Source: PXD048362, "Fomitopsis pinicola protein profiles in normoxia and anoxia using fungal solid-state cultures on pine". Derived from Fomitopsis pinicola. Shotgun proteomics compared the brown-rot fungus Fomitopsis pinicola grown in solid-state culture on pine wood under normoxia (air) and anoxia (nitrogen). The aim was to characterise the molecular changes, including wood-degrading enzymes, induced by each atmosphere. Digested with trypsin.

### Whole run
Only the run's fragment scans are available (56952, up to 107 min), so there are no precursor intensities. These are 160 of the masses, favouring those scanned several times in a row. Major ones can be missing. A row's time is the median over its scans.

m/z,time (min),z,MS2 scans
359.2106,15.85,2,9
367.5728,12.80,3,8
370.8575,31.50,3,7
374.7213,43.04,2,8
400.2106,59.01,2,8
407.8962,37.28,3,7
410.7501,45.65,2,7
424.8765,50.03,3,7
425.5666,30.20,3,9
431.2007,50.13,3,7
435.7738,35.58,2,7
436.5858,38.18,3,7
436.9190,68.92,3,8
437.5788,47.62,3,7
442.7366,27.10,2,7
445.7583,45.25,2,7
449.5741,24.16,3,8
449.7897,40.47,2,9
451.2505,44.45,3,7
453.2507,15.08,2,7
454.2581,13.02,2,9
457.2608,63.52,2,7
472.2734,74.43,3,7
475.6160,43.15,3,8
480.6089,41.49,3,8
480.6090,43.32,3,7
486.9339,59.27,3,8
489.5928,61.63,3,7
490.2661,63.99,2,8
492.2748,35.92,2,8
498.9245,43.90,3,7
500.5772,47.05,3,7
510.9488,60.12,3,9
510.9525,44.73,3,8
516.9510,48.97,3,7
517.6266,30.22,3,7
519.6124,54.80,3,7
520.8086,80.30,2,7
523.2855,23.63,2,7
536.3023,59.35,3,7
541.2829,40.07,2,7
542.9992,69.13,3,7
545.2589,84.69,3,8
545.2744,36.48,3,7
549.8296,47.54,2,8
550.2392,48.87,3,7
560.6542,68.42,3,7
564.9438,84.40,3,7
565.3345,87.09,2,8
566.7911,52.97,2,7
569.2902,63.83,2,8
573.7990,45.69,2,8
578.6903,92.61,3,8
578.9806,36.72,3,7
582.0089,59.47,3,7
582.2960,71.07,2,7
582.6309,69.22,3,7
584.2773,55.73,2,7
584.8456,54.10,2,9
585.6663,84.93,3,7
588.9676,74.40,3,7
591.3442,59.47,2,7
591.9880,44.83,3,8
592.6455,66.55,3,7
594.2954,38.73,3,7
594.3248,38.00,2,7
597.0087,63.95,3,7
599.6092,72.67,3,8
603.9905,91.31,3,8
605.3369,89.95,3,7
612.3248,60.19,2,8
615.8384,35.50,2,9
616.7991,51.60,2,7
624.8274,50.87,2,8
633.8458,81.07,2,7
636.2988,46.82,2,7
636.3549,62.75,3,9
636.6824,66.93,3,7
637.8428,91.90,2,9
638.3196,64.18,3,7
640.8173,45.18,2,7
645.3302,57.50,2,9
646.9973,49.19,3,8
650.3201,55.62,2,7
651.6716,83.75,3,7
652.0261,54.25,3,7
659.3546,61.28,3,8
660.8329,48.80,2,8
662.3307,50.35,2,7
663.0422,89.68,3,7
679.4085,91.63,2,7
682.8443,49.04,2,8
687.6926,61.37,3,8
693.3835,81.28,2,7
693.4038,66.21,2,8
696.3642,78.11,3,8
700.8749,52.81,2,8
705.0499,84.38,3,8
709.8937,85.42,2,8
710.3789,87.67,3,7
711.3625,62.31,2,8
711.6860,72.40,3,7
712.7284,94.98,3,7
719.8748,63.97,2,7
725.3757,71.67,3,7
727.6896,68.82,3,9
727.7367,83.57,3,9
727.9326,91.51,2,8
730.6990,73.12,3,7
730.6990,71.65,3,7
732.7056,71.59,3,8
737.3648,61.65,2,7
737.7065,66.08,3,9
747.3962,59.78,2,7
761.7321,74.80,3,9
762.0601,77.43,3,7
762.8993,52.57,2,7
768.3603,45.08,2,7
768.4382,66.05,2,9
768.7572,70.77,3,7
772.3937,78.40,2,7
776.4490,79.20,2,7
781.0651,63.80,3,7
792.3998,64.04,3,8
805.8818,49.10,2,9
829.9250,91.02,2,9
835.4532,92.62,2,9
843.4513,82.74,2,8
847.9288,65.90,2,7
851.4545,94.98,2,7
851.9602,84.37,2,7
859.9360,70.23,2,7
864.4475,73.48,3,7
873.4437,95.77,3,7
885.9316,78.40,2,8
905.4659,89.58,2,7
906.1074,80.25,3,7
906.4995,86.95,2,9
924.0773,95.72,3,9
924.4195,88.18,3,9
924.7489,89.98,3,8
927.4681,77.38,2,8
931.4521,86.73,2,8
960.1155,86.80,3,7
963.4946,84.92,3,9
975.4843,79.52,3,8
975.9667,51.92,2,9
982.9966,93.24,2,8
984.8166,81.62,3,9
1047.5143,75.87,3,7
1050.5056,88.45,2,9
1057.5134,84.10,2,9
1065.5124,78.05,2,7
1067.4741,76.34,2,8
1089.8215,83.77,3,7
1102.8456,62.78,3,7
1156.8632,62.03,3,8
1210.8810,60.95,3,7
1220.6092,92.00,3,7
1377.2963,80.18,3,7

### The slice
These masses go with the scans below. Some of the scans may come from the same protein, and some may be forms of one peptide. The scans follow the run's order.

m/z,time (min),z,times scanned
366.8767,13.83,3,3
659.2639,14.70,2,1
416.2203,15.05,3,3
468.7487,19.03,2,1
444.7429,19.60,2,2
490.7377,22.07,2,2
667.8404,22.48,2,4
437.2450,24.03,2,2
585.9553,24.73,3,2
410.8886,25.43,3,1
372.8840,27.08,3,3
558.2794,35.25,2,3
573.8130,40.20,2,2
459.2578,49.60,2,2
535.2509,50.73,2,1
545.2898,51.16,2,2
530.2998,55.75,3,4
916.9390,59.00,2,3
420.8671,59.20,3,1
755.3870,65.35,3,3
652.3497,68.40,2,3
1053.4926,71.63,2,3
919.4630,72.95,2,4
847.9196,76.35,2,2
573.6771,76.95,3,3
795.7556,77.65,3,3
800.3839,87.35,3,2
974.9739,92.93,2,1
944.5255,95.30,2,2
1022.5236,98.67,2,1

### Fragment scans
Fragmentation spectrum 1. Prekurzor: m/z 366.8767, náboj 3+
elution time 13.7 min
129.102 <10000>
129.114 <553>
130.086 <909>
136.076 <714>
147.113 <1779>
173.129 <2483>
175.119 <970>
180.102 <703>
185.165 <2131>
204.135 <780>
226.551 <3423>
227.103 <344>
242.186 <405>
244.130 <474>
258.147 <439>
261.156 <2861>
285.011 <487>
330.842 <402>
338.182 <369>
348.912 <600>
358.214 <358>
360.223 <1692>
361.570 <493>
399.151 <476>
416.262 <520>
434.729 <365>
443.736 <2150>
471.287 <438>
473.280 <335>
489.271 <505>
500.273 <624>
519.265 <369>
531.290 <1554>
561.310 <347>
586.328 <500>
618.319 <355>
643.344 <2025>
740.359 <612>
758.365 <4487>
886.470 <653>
Ranked matches:
  VLKDGPEVGGK - 99%
From: a variant or close relative of Plasma membrane ATPase (FOMPIDRAFT_1025507, S8FCA1, Fomitopsis schrenkii)
Fragment annotation: y(1)+ (147.113) | y(2)+ (204.135) | y(3)+ (261.156) | y(4)+ (360.223) | y(5)+ (489.271) | y(6)+ (586.328) | y(7)+ (643.344) | y(8)+ (758.365) | y(9)+ (886.470) | y(9)++ (443.736) | y(10)++ (500.273) | y(1)-H2O+ (129.102) | y(1)-NH3+ (130.086) | y(3)-NH3+ (244.130) | y(8)-H2O+ (740.359) | y(9)-H2O++ (434.729) | a(2)+ (185.165) | int(PE) (227.103) | int(LK) (242.186) | int(DGPE) (399.151)

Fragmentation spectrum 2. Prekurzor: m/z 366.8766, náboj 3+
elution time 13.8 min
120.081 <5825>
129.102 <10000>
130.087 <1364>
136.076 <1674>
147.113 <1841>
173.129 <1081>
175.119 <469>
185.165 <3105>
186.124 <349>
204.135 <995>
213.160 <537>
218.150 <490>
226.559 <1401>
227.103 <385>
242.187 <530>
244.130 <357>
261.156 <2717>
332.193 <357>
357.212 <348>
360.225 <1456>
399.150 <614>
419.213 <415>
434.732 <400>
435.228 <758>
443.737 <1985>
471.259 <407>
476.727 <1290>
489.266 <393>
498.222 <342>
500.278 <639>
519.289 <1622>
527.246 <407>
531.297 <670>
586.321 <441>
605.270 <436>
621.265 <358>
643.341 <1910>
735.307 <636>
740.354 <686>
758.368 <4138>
Same precursor as scan 1 and at about the same time. Shared peaks include scan 1's y(3)+, y(4)+, y(5)+, y(6)+, y(7)+, y(8)+, y(9)++ and y(10)++.
Ranked matches:
  VLKDGPEVGGK - 99%
From: a variant or close relative of Plasma membrane ATPase (FOMPIDRAFT_1025507, S8FCA1, Fomitopsis schrenkii)
Fragment annotation: y(1)+ (147.113) | y(2)+ (204.135) | y(3)+ (261.156) | y(4)+ (360.225) | y(5)+ (489.266) | y(6)+ (586.321) | y(7)+ (643.341) | y(8)+ (758.368) | y(9)++ (443.737) | y(10)++ (500.278) | b(2)+ (213.160) | y(1)-H2O+ (129.102) | y(1)-NH3+ (130.087) | y(2)-H2O+ (186.124) | y(3)-NH3+ (244.130) | y(5)-H2O+ (471.259) | y(8)-H2O+ (740.354) | y(9)-H2O++ (434.732) | a(2)+ (185.165) | int(PE) (227.103) | int(LK) (242.187) | int(LKD) (357.212) | int(DGPE) (399.150)

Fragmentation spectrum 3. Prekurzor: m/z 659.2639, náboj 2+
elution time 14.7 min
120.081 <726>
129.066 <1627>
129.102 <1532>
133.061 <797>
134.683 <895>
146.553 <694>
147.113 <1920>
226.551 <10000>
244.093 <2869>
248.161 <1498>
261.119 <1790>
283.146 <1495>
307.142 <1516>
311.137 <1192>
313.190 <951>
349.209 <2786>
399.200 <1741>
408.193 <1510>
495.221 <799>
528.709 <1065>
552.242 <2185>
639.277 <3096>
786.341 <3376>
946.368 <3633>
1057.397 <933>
Ranked matches:
  AGDQC(+57.02)FSGSTC(+57.02)K - 99%
From: Plasma membrane ATPase (FOMPIDRAFT_1025507, S8FCA1, Fomitopsis schrenkii)
Fragment annotation: y(1)+ (147.113) | y(2)+ (307.142) | y(3)+ (408.193) | y(4)+ (495.221) | y(5)+ (552.242) | y(6)+ (639.277) | y(7)+ (786.341) | y(8)+ (946.368) | b(2)+ (129.066) | b(3)+ (244.093) | y(1)-H2O+ (129.102) | y(6)-H2O++ (311.137) | y(9)-NH3+ (1057.397) | y(9)-H2O++ (528.709) | imm F (120.081)

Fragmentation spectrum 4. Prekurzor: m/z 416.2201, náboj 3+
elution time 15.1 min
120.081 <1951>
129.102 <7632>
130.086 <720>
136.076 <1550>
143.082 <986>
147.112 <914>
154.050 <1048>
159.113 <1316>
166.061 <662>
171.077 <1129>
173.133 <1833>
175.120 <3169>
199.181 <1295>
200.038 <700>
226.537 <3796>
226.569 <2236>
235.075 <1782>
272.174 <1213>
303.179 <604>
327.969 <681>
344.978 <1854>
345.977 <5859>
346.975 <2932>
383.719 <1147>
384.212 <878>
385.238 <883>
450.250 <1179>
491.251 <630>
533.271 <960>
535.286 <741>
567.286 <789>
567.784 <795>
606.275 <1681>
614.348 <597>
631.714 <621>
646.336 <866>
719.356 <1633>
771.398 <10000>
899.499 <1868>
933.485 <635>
Ranked matches:
  ISM(+15.99)KPEELQR - 99%
From: Plasma membrane ATPase (FOMPIDRAFT_1025507, S8FCA1, Fomitopsis schrenkii)
Fragment annotation: y(1)+ (175.120) | y(2)+ (303.179) | y(6)+ (771.398) | y(7)+ (899.499) | y(7)++ (450.250) | y(9)++ (567.286) | y(9)-CH4SO++ (535.286) | y(9)++ iso1 (567.784)

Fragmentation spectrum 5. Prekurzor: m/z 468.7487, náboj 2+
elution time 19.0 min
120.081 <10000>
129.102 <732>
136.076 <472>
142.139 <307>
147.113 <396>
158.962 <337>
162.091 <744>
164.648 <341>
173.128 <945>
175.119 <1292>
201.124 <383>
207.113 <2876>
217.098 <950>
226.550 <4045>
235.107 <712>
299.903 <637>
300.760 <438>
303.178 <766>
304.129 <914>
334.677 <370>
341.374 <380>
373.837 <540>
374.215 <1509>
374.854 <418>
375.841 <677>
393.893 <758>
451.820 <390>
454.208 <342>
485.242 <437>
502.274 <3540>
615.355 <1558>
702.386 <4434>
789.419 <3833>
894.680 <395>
Ranked matches:
  FSSIQAQR - 99%
From: Plasma membrane ATPase (FOMPIDRAFT_1025507, S8FCA1, Fomitopsis schrenkii)
Fragment annotation: y(1)+ (175.119) | y(2)+ (303.178) | y(3)+ (374.215) | y(4)+ (502.274) | y(5)+ (615.355) | y(6)+ (702.386) | y(7)+ (789.419) | b(2)+ (235.107) | y(4)-NH3+ (485.242) | b(2)-H2O+ (217.098) | b(3)-H2O+ (304.129) | a(2)+ (207.113) | int(SI-CO) (173.128) | int(SI) (201.124) | imm F (120.081)

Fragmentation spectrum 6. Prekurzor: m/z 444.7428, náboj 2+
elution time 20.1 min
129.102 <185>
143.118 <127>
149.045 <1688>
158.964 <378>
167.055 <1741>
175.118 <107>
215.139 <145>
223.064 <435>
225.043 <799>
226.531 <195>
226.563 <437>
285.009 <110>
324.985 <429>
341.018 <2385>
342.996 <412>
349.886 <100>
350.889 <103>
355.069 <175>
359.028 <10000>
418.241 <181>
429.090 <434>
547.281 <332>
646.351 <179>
Ranked matches:
  ELVEAATR - 90%
From: FAD/NAD-binding domain-containing protein (FOMPIDRAFT_158811, S8ETJ1, Fomitopsis schrenkii)
Fragment annotation: y(1)+ (175.118) | y(4)+ (418.241) | y(5)+ (547.281) | y(6)+ (646.351) | a(2)+ (215.139)

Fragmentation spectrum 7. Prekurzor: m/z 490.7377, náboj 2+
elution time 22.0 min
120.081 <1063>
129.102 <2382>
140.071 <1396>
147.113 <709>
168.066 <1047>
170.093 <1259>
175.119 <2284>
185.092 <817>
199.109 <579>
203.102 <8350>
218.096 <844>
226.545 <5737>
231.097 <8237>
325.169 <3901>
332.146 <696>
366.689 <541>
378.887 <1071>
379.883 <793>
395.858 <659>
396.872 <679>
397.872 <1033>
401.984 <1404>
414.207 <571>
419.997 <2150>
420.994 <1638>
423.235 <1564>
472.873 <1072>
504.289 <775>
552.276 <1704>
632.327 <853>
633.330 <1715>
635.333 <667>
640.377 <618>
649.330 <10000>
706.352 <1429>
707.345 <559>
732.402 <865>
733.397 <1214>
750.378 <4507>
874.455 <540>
Ranked matches:
  TETPETFR - 99%
From: NAD(P)-binding protein (DAEQUDRAFT_765402, A0A165QJR1, Daedalea quercina)
Fragment annotation: y(1)+ (175.119) | y(3)+ (423.235) | y(4)+ (552.276) | y(5)+ (649.330) | y(5)++ (325.169) | y(6)+ (750.378) | b(2)+ (231.097) | b(3)+ (332.146) | y(6)-H2O++ (366.689) | a(2)+ (203.102) | int(TP) (199.109) | imm F (120.081)

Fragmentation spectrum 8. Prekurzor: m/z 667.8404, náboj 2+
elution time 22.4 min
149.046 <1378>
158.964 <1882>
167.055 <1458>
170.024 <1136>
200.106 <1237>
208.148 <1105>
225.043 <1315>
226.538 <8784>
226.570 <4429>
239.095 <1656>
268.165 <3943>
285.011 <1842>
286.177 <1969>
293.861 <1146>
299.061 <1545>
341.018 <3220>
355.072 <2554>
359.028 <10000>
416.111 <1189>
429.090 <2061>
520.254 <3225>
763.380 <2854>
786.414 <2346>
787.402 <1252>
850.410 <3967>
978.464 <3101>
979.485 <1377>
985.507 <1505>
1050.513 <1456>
Ranked matches:
  ATIAQSSGVPM(+15.99)TR - 90%
From: Plasma membrane ATPase (FOMPIDRAFT_1025507, S8FCA1, Fomitopsis schrenkii)
Fragment annotation: y(4)+ (520.254) | y(7)+ (763.380) | y(8)+ (850.410) | y(9)+ (978.464) | b(3)+ (286.177) | y(8)-CH4SO+ (786.414) | y(10)-CH4SO+ (985.507) | b(3)-H2O+ (268.165)

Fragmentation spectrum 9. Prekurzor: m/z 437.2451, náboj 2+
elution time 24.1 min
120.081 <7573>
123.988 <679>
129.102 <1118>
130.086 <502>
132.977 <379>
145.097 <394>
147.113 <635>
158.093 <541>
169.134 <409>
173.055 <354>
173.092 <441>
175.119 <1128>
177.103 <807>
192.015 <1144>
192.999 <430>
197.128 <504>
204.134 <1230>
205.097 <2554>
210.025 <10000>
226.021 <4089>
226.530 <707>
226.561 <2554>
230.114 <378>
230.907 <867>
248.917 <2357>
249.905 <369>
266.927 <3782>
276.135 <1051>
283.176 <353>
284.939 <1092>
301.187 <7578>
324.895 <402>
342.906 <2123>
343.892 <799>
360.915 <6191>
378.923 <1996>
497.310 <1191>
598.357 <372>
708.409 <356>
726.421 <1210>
Ranked matches:
  FGATPVPGK - 99%
From: RRM domain-containing protein (FOMPIDRAFT_91510, S8F9I7, Fomitopsis schrenkii)
Fragment annotation: y(1)+ (147.113) | y(2)+ (204.134) | y(3)+ (301.187) | y(5)+ (497.310) | y(6)+ (598.357) | y(8)+ (726.421) | b(2)+ (205.097) | b(3)+ (276.135) | y(1)-H2O+ (129.102) | y(1)-NH3+ (130.086) | y(3)-H2O+ (283.176) | y(8)-H2O+ (708.409) | a(2)+ (177.103) | int(GAT) (230.114) | imm F (120.081)

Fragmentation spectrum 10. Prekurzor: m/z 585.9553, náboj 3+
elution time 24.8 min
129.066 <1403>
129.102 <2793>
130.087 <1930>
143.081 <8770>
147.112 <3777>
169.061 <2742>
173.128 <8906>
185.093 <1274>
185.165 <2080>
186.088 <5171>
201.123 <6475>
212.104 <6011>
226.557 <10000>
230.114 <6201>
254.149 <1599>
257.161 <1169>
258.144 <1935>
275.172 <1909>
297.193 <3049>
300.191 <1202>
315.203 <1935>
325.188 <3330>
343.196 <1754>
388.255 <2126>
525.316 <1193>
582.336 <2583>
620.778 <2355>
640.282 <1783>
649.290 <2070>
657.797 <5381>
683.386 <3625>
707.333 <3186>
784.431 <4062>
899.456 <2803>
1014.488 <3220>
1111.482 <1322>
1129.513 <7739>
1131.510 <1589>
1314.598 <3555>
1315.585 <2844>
Ranked matches:
  AASLVGQDDDTTGHLQK - 99%
From: Plasma membrane ATPase (FOMPIDRAFT_1025507, S8FCA1, Fomitopsis schrenkii)
Fragment annotation: y(1)+ (147.112) | y(2)+ (275.172) | y(3)+ (388.255) | y(4)+ (525.316) | y(5)+ (582.336) | y(6)+ (683.386) | y(7)+ (784.431) | y(8)+ (899.456) | y(9)+ (1014.488) | y(10)+ (1129.513) | y(12)+ (1314.598) | y(12)++ (657.797) | y(13)++ (707.333) | b(2)+ (143.081) | b(3)+ (230.114) | b(4)+ (343.196) | y(1)-H2O+ (129.102) | y(1)-NH3+ (130.087) | y(2)-H2O+ (257.161) | y(2)-NH3+ (258.144) | y(11)-NH3++ (620.778) | y(12)-NH3++ (649.290) | b(3)-H2O+ (212.104) | b(4)-H2O+ (325.188) | a(4)+ (315.203) | int(SL-CO) (173.128) | int(GQ) (186.088) | int(SL) (201.123) | int(SLV) (300.191)

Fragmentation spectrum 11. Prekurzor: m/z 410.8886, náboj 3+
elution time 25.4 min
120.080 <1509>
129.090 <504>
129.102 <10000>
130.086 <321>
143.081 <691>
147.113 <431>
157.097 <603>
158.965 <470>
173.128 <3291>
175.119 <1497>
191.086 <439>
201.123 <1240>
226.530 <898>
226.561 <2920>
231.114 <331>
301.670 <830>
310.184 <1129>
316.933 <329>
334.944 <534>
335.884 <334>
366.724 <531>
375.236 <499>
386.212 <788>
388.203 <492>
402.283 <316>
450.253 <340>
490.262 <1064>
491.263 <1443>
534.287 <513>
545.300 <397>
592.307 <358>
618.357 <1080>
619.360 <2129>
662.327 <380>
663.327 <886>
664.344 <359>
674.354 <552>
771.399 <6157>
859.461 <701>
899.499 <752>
Relative to scan 4, the neutral mass is about 15.99 Da lighter. Shared peaks include that scan's y(1)+, y(6)+, y(7)+ and y(7)++.
Ranked matches:
  ISMKPEELQR - 99%
From: Plasma membrane ATPase (FOMPIDRAFT_1025507, S8FCA1, Fomitopsis schrenkii)
Fragment annotation: y(1)+ (175.119) | y(4)+ (545.300) | y(5)+ (674.354) | y(6)+ (771.399) | y(7)+ (899.499) | y(7)++ (450.253) | b(2)+ (201.123) | a(2)+ (173.128)

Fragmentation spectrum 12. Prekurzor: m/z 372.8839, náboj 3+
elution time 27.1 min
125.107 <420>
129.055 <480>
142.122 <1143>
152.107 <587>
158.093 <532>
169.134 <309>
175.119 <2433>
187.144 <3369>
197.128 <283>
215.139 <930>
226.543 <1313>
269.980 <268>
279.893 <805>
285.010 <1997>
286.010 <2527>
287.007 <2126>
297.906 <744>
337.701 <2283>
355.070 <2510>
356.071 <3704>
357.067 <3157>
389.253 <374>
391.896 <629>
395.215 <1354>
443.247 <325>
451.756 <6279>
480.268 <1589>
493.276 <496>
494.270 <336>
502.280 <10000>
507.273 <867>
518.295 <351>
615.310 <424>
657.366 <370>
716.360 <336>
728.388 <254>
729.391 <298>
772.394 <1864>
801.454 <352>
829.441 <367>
Ranked matches:
  LTIDRETIR - 99%
From: Plasma membrane ATPase (FOMPIDRAFT_1025507, S8FCA1, Fomitopsis schrenkii)
Fragment annotation: y(1)+ (175.119) | y(3)+ (389.253) | y(4)+ (518.295) | y(5)++ (337.701) | y(6)++ (395.215) | y(7)++ (451.756) | y(8)++ (502.280) | b(2)+ (215.139) | b(4)+ (443.247) | b(6)+ (728.388) | b(7)+ (829.441) | y(1)-NH3+ (158.093) | y(5)-NH3+ (657.366) | y(6)-NH3+ (772.394) | y(8)-H2O++ (493.276) | b(2)-H2O+ (197.128) | a(2)+ (187.144)

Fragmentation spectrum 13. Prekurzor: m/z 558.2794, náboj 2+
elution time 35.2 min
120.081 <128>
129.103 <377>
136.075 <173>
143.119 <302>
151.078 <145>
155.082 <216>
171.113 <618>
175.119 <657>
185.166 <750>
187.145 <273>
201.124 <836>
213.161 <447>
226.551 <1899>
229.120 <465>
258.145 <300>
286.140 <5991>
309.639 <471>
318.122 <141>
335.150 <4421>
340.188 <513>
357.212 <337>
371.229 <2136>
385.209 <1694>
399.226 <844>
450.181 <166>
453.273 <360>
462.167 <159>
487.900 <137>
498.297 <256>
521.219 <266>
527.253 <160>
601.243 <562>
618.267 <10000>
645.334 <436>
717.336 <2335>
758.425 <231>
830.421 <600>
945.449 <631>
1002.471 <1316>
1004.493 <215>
Ranked matches:
  IGDIVPADC(+57.02)R - 99%
From: Plasma membrane ATPase (FOMPIDRAFT_1025507, S8FCA1, Fomitopsis schrenkii)
Fragment annotation: y(1)+ (175.119) | y(2)+ (335.150) | y(3)+ (450.181) | y(4)+ (521.219) | y(5)+ (618.267) | y(5)++ (309.639) | y(6)+ (717.336) | y(7)+ (830.421) | y(8)+ (945.449) | y(9)+ (1002.471) | b(2)+ (171.113) | b(3)+ (286.140) | b(4)+ (399.226) | b(5)+ (498.297) | y(2)-NH3+ (318.122) | y(5)-NH3+ (601.243) | a(2)+ (143.119) | a(3)+ (258.145) | a(4)+ (371.229) | int(IV-CO) (185.166) | int(DI-CO) (201.124) | int(IV) (213.161) | int(DI) (229.120) | int(GDIV) (385.209)

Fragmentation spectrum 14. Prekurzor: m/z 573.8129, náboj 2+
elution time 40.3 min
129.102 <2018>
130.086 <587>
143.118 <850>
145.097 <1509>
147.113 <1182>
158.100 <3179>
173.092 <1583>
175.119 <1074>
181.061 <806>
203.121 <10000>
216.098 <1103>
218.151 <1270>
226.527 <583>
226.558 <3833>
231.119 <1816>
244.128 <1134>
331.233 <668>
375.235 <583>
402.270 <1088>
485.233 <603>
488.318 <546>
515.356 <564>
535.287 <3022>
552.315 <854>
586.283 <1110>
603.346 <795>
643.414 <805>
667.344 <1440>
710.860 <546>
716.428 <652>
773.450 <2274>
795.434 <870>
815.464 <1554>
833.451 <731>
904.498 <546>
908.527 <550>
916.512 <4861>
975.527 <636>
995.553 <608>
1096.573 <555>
Ranked matches:
  MVTGDQLAIAK - 99%
From: Plasma membrane ATPase (FOMPIDRAFT_1025507, S8FCA1, Fomitopsis schrenkii)
Fragment annotation: y(1)+ (147.113) | y(2)+ (218.151) | y(3)+ (331.233) | y(4)+ (402.270) | y(5)+ (515.356) | y(6)+ (643.414) | y(8)+ (815.464) | y(9)+ (916.512) | b(2)+ (231.119) | y(1)-H2O+ (129.102) | y(1)-NH3+ (130.086) | a(2)+ (203.121)
Another precursor seems to contribute: SQEEM(+15.99)TSLKDYITR (3+), giving y(1)+ (175.119) | b(2)+ (216.098) | y(4)+ (552.315) | y(5)+ (667.344) | y(6)+ (795.434) | y(7)+ (908.527) | y(8)+ (995.553)

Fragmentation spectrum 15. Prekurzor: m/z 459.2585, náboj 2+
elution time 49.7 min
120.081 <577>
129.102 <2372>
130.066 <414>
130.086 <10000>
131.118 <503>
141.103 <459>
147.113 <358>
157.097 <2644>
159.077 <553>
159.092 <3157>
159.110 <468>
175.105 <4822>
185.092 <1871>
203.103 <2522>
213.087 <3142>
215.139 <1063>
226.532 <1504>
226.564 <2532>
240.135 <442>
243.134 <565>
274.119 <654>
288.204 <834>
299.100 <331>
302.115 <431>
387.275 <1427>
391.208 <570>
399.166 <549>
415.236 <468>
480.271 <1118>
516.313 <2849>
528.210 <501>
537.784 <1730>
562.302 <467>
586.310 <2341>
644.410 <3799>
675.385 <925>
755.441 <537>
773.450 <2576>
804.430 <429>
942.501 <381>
Ranked matches:
  LELFGPNK - 99%
From: Plasma membrane ATPase (FOMPIDRAFT_1025507, S8FCA1, Fomitopsis schrenkii)
Fragment annotation: y(1)+ (147.113) | y(4)+ (415.236) | y(5)+ (562.302) | y(6)+ (675.385) | y(7)+ (804.430) | b(2)+ (243.134) | y(1)-H2O+ (129.102) | y(1)-NH3+ (130.086) | a(2)+ (215.139) | imm F (120.081)

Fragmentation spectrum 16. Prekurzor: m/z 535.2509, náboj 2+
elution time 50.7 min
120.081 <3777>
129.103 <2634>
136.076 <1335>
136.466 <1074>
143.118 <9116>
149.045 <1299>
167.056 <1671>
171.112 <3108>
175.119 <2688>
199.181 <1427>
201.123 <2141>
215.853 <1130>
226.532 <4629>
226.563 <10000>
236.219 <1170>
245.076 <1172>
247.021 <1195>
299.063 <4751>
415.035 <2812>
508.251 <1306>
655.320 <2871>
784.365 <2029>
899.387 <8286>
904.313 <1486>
Ranked matches:
  AVDEFGFER - 99%
From: FAD/NAD-binding domain-containing protein (FOMPIDRAFT_158811, S8ETJ1, Fomitopsis schrenkii)
Fragment annotation: y(1)+ (175.119) | y(4)+ (508.251) | y(5)+ (655.320) | y(6)+ (784.365) | y(7)+ (899.387) | b(2)+ (171.112) | a(2)+ (143.118) | int(DE) (245.076) | imm F (120.081)

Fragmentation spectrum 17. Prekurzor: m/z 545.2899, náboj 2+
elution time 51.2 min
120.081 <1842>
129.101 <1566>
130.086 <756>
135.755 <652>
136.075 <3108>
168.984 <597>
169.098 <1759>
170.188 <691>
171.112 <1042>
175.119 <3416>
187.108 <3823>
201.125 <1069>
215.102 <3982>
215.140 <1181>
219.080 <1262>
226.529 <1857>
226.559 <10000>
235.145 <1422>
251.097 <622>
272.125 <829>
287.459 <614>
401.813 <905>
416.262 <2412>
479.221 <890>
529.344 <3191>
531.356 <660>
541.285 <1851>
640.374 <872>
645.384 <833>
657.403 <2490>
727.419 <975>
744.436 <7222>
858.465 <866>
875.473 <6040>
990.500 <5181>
Ranked matches:
  VDMSQIQLR - 99%
From: Plasma membrane ATPase (FOMPIDRAFT_1025507, S8FCA1, Fomitopsis schrenkii)
Fragment annotation: y(1)+ (175.119) | y(3)+ (416.262) | y(4)+ (529.344) | y(5)+ (657.403) | y(6)+ (744.436) | y(7)+ (875.473) | y(8)+ (990.500) | b(2)+ (215.102) | y(5)-NH3+ (640.374) | a(2)+ (187.108) | int(MS) (219.080)

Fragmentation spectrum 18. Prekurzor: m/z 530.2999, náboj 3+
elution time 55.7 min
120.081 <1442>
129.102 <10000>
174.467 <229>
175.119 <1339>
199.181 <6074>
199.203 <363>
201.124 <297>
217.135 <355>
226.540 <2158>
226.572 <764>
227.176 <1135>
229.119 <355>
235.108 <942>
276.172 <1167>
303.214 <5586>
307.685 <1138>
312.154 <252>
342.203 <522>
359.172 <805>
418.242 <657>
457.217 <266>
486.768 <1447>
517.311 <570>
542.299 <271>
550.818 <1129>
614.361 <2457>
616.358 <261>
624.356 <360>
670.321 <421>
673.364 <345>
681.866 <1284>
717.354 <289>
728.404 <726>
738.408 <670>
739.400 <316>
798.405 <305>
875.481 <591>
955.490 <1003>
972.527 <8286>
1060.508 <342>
Ranked matches:
  LLDFKPFNPVDKR - 99%
From: Plasma membrane ATPase (FOMPIDRAFT_1025507, S8FCA1, Fomitopsis schrenkii)
Fragment annotation: y(1)+ (175.119) | y(2)+ (303.214) | y(3)+ (418.242) | y(4)+ (517.311) | y(5)+ (614.361) | y(5)++ (307.685) | y(6)+ (728.404) | y(7)+ (875.481) | y(8)+ (972.527) | y(8)++ (486.768) | y(9)++ (550.818) | y(10)++ (624.356) | y(11)++ (681.866) | y(12)++ (738.408) | b(2)+ (227.176) | b(3)+ (342.203) | y(8)-NH3+ (955.490) | y(9)-NH3++ (542.299) | a(2)+ (199.181) | int(LD-CO) (201.124) | int(LD) (229.119) | int(FK) (276.172) | int(PVD) (312.154) | int(PFN) (359.172) | int(PFNPVD) (670.321) | imm F (120.081)

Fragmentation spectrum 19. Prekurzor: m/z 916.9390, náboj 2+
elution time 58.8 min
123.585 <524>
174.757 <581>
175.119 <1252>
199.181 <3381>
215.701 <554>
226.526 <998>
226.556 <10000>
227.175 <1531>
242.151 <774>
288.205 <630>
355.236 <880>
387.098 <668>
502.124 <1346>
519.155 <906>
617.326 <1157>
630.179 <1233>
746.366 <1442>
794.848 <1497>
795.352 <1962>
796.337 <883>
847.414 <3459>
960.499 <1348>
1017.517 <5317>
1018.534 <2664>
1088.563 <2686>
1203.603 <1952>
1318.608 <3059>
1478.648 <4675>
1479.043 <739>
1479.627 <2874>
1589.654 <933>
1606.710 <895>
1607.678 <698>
Ranked matches:
  LLQC(+57.02)DDAGLTEEEALR - 99%
From: Plasma membrane ATPase (FOMPIDRAFT_1025507, S8FCA1, Fomitopsis schrenkii)
Fragment annotation: y(1)+ (175.119) | y(2)+ (288.205) | y(5)+ (617.326) | y(6)+ (746.366) | y(7)+ (847.414) | y(8)+ (960.499) | y(9)+ (1017.517) | y(10)+ (1088.563) | y(11)+ (1203.603) | y(12)+ (1318.608) | y(13)+ (1478.648) | y(14)+ (1606.710) | b(2)+ (227.175) | b(3)+ (355.236) | y(14)-NH3+ (1589.654) | y(14)-H2O++ (794.848) | y(14)-NH3++ (795.352) | a(2)+ (199.181) | int(LQ) (242.151) | int(QC(+57.02)DD) (519.155)

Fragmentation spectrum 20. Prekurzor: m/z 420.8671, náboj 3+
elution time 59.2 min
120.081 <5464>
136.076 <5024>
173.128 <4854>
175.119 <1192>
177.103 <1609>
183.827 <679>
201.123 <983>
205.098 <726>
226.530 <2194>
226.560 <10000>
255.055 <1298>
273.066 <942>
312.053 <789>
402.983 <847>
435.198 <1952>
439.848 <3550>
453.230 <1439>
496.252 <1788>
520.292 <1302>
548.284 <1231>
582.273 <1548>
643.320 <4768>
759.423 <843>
Ranked matches:
  YRDLMEFMR - 99%
From: RRM domain-containing protein (FOMPIDRAFT_91510, S8F9I7, Fomitopsis schrenkii)
Fragment annotation: y(1)+ (175.119) | y(3)+ (453.230) | y(4)+ (582.273) | b(3)+ (435.198) | b(4)+ (548.284) | a(4)+ (520.292) | imm F (120.081) | imm Y (136.076)

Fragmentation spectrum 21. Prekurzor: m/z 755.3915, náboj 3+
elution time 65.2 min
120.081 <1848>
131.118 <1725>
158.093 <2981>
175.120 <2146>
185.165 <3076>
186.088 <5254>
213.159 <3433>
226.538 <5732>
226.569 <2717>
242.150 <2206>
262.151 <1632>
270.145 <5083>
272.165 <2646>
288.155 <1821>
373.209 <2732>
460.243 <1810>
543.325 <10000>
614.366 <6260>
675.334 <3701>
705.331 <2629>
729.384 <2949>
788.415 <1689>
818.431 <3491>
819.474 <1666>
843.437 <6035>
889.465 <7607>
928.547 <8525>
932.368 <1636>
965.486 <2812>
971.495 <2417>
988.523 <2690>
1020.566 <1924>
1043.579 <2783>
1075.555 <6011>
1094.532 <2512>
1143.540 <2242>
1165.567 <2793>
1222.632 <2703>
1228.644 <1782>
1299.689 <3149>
Ranked matches:
  LQGLGHLVAMTGDGANDAPALSR - 90%
From: Plasma membrane ATPase (FOMPIDRAFT_1025507, S8FCA1, Fomitopsis schrenkii)
Fragment annotation: y(1)+ (175.120) | y(2)+ (262.151) | y(5)+ (543.325) | y(5)++ (272.165) | y(6)+ (614.366) | y(7)+ (729.384) | y(8)+ (843.437) | y(10)+ (971.495) | y(12)+ (1143.540) | b(2)+ (242.150) | b(10)+ (1020.566) | y(1)-NH3+ (158.093)

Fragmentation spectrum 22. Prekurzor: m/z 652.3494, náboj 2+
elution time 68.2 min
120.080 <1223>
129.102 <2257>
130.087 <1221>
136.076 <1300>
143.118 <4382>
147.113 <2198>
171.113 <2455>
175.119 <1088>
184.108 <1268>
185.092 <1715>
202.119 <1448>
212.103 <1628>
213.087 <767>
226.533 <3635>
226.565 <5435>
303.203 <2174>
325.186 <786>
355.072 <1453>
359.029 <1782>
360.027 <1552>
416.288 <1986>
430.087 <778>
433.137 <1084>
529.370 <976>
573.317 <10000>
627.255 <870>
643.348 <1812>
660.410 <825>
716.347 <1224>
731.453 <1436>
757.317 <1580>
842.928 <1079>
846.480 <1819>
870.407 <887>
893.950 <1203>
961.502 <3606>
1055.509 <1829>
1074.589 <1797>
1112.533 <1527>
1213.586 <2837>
Ranked matches:
  QTIDDAMLLGVK - 99%
From: Plasma membrane ATPase (FOMPIDRAFT_1025507, S8FCA1, Fomitopsis schrenkii)
Fragment annotation: y(1)+ (147.113) | y(3)+ (303.203) | y(4)+ (416.288) | y(5)+ (529.370) | y(6)+ (660.410) | y(7)+ (731.453) | y(8)+ (846.480) | y(9)+ (961.502) | y(10)+ (1074.589) | y(1)-H2O+ (129.102) | y(1)-NH3+ (130.087) | b(2)-H2O+ (212.103) | b(2)-NH3+ (213.087) | b(3)-H2O+ (325.186) | b(7)-H2O+ (757.317) | b(8)-H2O+ (870.407) | a(2)+ (202.119) | p-H2O++ (643.348) | int(DDAM) (433.137)

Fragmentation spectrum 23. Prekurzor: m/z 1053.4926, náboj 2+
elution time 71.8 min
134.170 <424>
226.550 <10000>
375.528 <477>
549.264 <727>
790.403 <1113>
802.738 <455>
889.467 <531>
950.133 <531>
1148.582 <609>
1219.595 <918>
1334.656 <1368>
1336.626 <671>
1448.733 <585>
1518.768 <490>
Ranked matches:
  TENQDAIDAC(+57.02)VVGALGDTTR - 90%
From: Plasma membrane ATPase (FOMPIDRAFT_1025507, S8FCA1, Fomitopsis schrenkii)
Fragment annotation: y(5)+ (549.264) | y(8)+ (790.403) | y(9)+ (889.467) | y(11)+ (1148.582) | y(12)+ (1219.595) | y(13)+ (1334.656) | y(15)+ (1518.768)

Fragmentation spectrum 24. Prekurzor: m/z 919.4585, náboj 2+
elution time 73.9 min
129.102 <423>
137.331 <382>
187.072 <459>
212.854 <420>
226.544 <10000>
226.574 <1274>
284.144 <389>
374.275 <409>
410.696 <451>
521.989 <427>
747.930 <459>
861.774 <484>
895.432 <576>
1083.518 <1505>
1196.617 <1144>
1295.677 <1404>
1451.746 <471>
Ranked matches:
  GEAEGVVISTGPNTFFGR - 90%
From: Plasma membrane ATPase (FOMPIDRAFT_1025507, S8FCA1, Fomitopsis schrenkii)
Fragment annotation: y(8)+ (895.432) | y(10)+ (1083.518) | y(11)+ (1196.617) | y(12)+ (1295.677) | y(14)+ (1451.746) | b(2)+ (187.072)

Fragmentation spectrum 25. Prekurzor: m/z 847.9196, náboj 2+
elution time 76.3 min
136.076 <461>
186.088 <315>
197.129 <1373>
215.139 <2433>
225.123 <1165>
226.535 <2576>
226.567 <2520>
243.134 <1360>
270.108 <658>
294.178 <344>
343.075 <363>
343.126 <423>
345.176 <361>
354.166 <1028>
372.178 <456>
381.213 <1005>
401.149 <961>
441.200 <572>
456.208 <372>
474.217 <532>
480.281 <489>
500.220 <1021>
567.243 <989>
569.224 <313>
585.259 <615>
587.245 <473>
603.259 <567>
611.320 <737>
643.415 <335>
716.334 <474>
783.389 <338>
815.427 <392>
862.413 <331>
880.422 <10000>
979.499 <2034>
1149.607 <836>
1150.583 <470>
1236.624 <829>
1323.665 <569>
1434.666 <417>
Ranked matches:
  EIESSGLVPGDMVSFK - 99%
From: Plasma membrane ATPase (FOMPIDRAFT_1025507, S8FCA1, Fomitopsis schrenkii)
Fragment annotation: y(2)+ (294.178) | y(3)+ (381.213) | y(4)+ (480.281) | y(5)+ (611.320) | y(8)+ (880.422) | y(9)+ (979.499) | y(11)+ (1149.607) | y(12)+ (1236.624) | y(13)+ (1323.665) | y(15)++ (783.389) | b(2)+ (243.134) | b(3)+ (372.178) | b(6)+ (603.259) | b(7)+ (716.334) | b(8)+ (815.427) | y(8)-H2O+ (862.413) | y(14)-H2O+ (1434.666) | b(2)-H2O+ (225.123) | b(3)-H2O+ (354.166) | b(4)-H2O+ (441.200) | b(6)-H2O+ (585.259) | a(2)+ (215.139) | int(VP) (197.129) | int(PGD) (270.108) | int(SSGL) (345.176) | int(PGDM) (401.149) | int(PGDMV) (500.220) | int(PGDMVS) (587.245)

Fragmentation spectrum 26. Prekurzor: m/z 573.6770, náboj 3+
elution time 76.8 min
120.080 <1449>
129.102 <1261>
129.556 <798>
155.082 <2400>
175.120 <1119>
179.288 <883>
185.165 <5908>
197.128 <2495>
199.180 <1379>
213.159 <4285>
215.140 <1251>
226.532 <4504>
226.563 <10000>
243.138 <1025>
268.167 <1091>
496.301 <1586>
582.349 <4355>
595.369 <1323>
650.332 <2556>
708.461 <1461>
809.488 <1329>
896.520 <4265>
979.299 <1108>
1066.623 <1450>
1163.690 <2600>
Ranked matches:
  IVLTEPGLSTIVHAIR - 99%
From: Plasma membrane ATPase (FOMPIDRAFT_1025507, S8FCA1, Fomitopsis schrenkii)
Fragment annotation: y(1)+ (175.120) | y(4)+ (496.301) | y(5)+ (595.369) | y(6)+ (708.461) | y(7)+ (809.488) | y(8)+ (896.520) | y(10)+ (1066.623) | y(11)+ (1163.690) | y(11)++ (582.349) | b(2)+ (213.159) | a(2)+ (185.165) | int(PG) (155.082) | int(LT-H2O) (197.128) | int(LT) (215.140) | int(PGL) (268.167)

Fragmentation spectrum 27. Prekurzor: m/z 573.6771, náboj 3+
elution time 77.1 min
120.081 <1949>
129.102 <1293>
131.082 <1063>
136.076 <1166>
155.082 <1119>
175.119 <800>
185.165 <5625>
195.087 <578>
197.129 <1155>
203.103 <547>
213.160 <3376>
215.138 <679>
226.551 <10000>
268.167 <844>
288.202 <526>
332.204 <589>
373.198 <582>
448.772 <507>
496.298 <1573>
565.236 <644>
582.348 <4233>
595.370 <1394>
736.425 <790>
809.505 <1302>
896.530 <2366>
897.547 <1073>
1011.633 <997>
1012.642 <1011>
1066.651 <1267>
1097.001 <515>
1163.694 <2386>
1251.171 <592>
The same precursor as scan 26 and at about the same time. Recurring here: that scan's b(2)+, y(1)+, y(4)+, y(5)+, y(7)+, y(8)+, y(11)+ and y(11)++.
Ranked matches:
  IVLTEPGLSTIVHAIR - 99%
From: Plasma membrane ATPase (FOMPIDRAFT_1025507, S8FCA1, Fomitopsis schrenkii)
Fragment annotation: y(1)+ (175.119) | y(2)+ (288.202) | y(4)+ (496.298) | y(5)+ (595.370) | y(7)+ (809.505) | y(8)+ (896.530) | y(8)++ (448.772) | y(10)+ (1066.651) | y(11)+ (1163.694) | y(11)++ (582.348) | b(2)+ (213.160) | a(2)+ (185.165) | int(PG) (155.082) | int(LT-H2O) (197.129) | int(LT) (215.138) | int(PGL) (268.167)

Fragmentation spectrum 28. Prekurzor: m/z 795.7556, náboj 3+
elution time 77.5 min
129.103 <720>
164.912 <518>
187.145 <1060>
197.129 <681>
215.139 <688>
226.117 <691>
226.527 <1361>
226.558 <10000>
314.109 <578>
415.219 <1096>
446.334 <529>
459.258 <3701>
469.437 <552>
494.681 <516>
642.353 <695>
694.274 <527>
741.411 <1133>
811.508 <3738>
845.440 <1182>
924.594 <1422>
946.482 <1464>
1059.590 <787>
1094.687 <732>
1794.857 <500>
Ranked matches:
  LTEAINVSIDQAALTGESLPQSK - 90%
From: Plasma membrane ATPase (FOMPIDRAFT_1025507, S8FCA1, Fomitopsis schrenkii)
Fragment annotation: y(4)+ (459.258) | y(8)+ (845.440) | y(9)+ (946.482) | b(2)+ (215.139) | b(4)+ (415.219) | b(6)+ (642.353) | b(7)+ (741.411) | y(1)-H2O+ (129.103) | b(2)-H2O+ (197.129) | a(2)+ (187.145)

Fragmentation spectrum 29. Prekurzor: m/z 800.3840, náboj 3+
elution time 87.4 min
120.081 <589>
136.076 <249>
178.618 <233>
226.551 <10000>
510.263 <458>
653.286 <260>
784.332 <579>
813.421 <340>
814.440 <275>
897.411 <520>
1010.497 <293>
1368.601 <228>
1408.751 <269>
Ranked matches:
  HASLDEMILDADGFAGVFPEHK - 90%
From: Plasma membrane ATPase (FOMPIDRAFT_1025507, S8FCA1, Fomitopsis schrenkii)
Fragment annotation: y(4)+ (510.263) | y(7)+ (813.421) | b(6)+ (653.286) | b(7)+ (784.332) | b(8)+ (897.411) | b(9)+ (1010.497) | b(13)+ (1368.601) | imm F (120.081)

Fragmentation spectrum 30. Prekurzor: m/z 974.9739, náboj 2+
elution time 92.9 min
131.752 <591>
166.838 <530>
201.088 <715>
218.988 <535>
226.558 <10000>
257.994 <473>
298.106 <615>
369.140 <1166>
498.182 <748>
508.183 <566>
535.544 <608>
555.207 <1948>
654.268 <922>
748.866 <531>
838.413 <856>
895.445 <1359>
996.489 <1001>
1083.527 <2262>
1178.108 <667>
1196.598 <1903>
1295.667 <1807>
Compared with scan 24, the neutral mass is about 111.03 Da heavier. Recurring here: scan 24's y(8)+, y(10)+, y(11)+ and y(12)+. Moved by the same mass: scan 24's b(2)+ to 298.106 (b(3)+ here).
Ranked matches:
  (-17.03)-QGEAEGVVISTGPNTFFGR - 99%
From: Plasma membrane ATPase (FOMPIDRAFT_1025507, S8FCA1, Fomitopsis schrenkii)
Fragment annotation: y(7)+ (838.413) | y(8)+ (895.445) | y(9)+ (996.489) | y(10)+ (1083.527) | y(11)+ (1196.598) | y(12)+ (1295.667) | b(3)+ (298.106) | b(4)+ (369.140) | b(5)+ (498.182) | b(6)+ (555.207) | b(7)+ (654.268) | int(EA) (201.088)

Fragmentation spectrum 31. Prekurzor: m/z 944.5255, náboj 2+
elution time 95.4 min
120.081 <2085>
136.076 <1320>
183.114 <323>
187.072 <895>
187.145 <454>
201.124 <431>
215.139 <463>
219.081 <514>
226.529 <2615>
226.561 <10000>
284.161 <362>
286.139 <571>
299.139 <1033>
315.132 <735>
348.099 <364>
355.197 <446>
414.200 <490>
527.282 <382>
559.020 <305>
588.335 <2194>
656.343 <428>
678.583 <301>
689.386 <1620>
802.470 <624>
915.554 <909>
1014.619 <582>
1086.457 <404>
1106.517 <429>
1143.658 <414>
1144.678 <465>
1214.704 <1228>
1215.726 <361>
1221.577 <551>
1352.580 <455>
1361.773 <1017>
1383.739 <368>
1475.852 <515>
Ranked matches:
  GAGEVLFAEVLITPTGVSK - 99%
From: RRM domain-containing protein (FOMPIDRAFT_91510, S8F9I7, Fomitopsis schrenkii)
Fragment annotation: y(6)+ (588.335) | y(7)+ (689.386) | y(8)+ (802.470) | y(9)+ (915.554) | y(10)+ (1014.619) | y(11)+ (1143.658) | y(12)+ (1214.704) | y(13)+ (1361.773) | b(4)+ (315.132) | b(5)+ (414.200) | b(6)+ (527.282) | b(7)-H2O+ (656.343) | int(GEV) (286.139) | int(PTGV) (355.197) | imm F (120.081)

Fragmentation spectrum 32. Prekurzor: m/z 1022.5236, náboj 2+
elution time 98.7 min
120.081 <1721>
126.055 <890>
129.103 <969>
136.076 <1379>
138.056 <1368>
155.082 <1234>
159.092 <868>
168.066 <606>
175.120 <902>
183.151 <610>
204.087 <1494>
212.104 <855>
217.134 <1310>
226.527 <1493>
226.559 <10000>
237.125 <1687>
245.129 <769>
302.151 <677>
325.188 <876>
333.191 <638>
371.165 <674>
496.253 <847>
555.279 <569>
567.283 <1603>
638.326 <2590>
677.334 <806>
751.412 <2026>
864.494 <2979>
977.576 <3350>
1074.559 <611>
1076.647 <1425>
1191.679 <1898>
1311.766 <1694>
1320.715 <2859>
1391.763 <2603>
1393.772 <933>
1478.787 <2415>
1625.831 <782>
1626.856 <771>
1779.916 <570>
Ranked matches:
  TYGPFSAEDVILLAAYASR - 99%
From: Plasma membrane ATPase (FOMPIDRAFT_1025507, S8FCA1, Fomitopsis schrenkii)
Fragment annotation: y(1)+ (175.120) | y(3)+ (333.191) | y(4)+ (496.253) | y(5)+ (567.283) | y(6)+ (638.326) | y(7)+ (751.412) | y(8)+ (864.494) | y(9)+ (977.576) | y(10)+ (1076.647) | y(11)+ (1191.679) | y(12)+ (1320.715) | y(13)+ (1391.763) | y(14)+ (1478.787) | y(15)+ (1625.831) | y(17)+ (1779.916) | a(2)+ (237.125) | int(GP) (155.082) | int(PF-CO) (217.134) | int(PF) (245.129) | int(GPF) (302.151) | imm F (120.081) | imm Y (136.076)

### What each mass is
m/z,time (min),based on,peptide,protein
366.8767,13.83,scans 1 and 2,VLKDGPEVGGK,a variant or close relative of Plasma membrane ATPase (S8FCA1)
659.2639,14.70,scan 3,AGDQC(+57.02)FSGSTC(+57.02)K,Plasma membrane ATPase (S8FCA1)
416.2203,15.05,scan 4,ISM(+15.99)KPEELQR,Plasma membrane ATPase (S8FCA1)
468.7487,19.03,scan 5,FSSIQAQR,Plasma membrane ATPase (S8FCA1)
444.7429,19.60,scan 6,ELVEAATR,FAD/NAD-binding domain-containing protein (S8ETJ1)
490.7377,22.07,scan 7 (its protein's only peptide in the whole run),TETPETFR,NAD(P)-binding protein (A0A165QJR1) (rests on one peptide)
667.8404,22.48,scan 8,ATIAQSSGVPM(+15.99)TR,Plasma membrane ATPase (S8FCA1)
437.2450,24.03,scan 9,FGATPVPGK,RRM domain-containing protein (S8F9I7)
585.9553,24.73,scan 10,AASLVGQDDDTTGHLQK,Plasma membrane ATPase (S8FCA1)
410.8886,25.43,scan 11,ISMKPEELQR,Plasma membrane ATPase (S8FCA1)
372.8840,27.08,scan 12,LTIDRETIR,Plasma membrane ATPase (S8FCA1)
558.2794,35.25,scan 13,IGDIVPADC(+57.02)R,Plasma membrane ATPase (S8FCA1)
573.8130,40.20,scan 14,MVTGDQLAIAK,Plasma membrane ATPase (S8FCA1)
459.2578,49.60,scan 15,LELFGPNK,Plasma membrane ATPase (S8FCA1)
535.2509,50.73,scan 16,AVDEFGFER,FAD/NAD-binding domain-containing protein (S8ETJ1)
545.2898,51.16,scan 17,VDMSQIQLR,Plasma membrane ATPase (S8FCA1)
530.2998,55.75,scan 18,LLDFKPFNPVDKR,Plasma membrane ATPase (S8FCA1)
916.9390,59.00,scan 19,LLQC(+57.02)DDAGLTEEEALR,Plasma membrane ATPase (S8FCA1)
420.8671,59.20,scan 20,YRDLMEFMR,RRM domain-containing protein (S8F9I7)
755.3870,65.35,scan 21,LQGLGHLVAMTGDGANDAPALSR,Plasma membrane ATPase (S8FCA1)
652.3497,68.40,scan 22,QTIDDAMLLGVK,Plasma membrane ATPase (S8FCA1)
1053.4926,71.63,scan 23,TENQDAIDAC(+57.02)VVGALGDTTR,Plasma membrane ATPase (S8FCA1)
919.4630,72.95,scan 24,GEAEGVVISTGPNTFFGR,Plasma membrane ATPase (S8FCA1)
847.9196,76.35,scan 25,EIESSGLVPGDMVSFK,Plasma membrane ATPase (S8FCA1)
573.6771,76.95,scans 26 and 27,IVLTEPGLSTIVHAIR,Plasma membrane ATPase (S8FCA1)
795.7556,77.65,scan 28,LTEAINVSIDQAALTGESLPQSK,Plasma membrane ATPase (S8FCA1)
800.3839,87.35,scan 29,HASLDEMILDADGFAGVFPEHK,Plasma membrane ATPase (S8FCA1)
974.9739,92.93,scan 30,(-17.03)-QGEAEGVVISTGPNTFFGR,Plasma membrane ATPase (S8FCA1)
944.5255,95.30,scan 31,GAGEVLFAEVLITPTGVSK,RRM domain-containing protein (S8F9I7)
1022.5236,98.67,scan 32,TYGPFSAEDVILLAAYASR,Plasma membrane ATPase (S8FCA1)

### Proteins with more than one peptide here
- Scans 1, 2, 3, 4, 5, 8, 10, 11, 12, 13, 14, 15, 17, 18, 19, 21, 22, 23, 24, 25, 26, 27, 28, 29, 30 and 32: 23 peptides of Plasma membrane ATPase (FOMPIDRAFT_1025507, S8FCA1, Fomitopsis schrenkii) or of its close relatives.
- Scans 6 and 16: 2 peptides of FAD/NAD-binding domain-containing protein (FOMPIDRAFT_158811, S8ETJ1, Fomitopsis schrenkii). These scans cover residues 114-122 and 228-235 of its 527 residues.
- Scans 9, 20 and 31: 3 peptides of RRM domain-containing protein (FOMPIDRAFT_91510, S8F9I7, Fomitopsis schrenkii). These scans cover residues 138-165 and 207-215 of its 507 residues.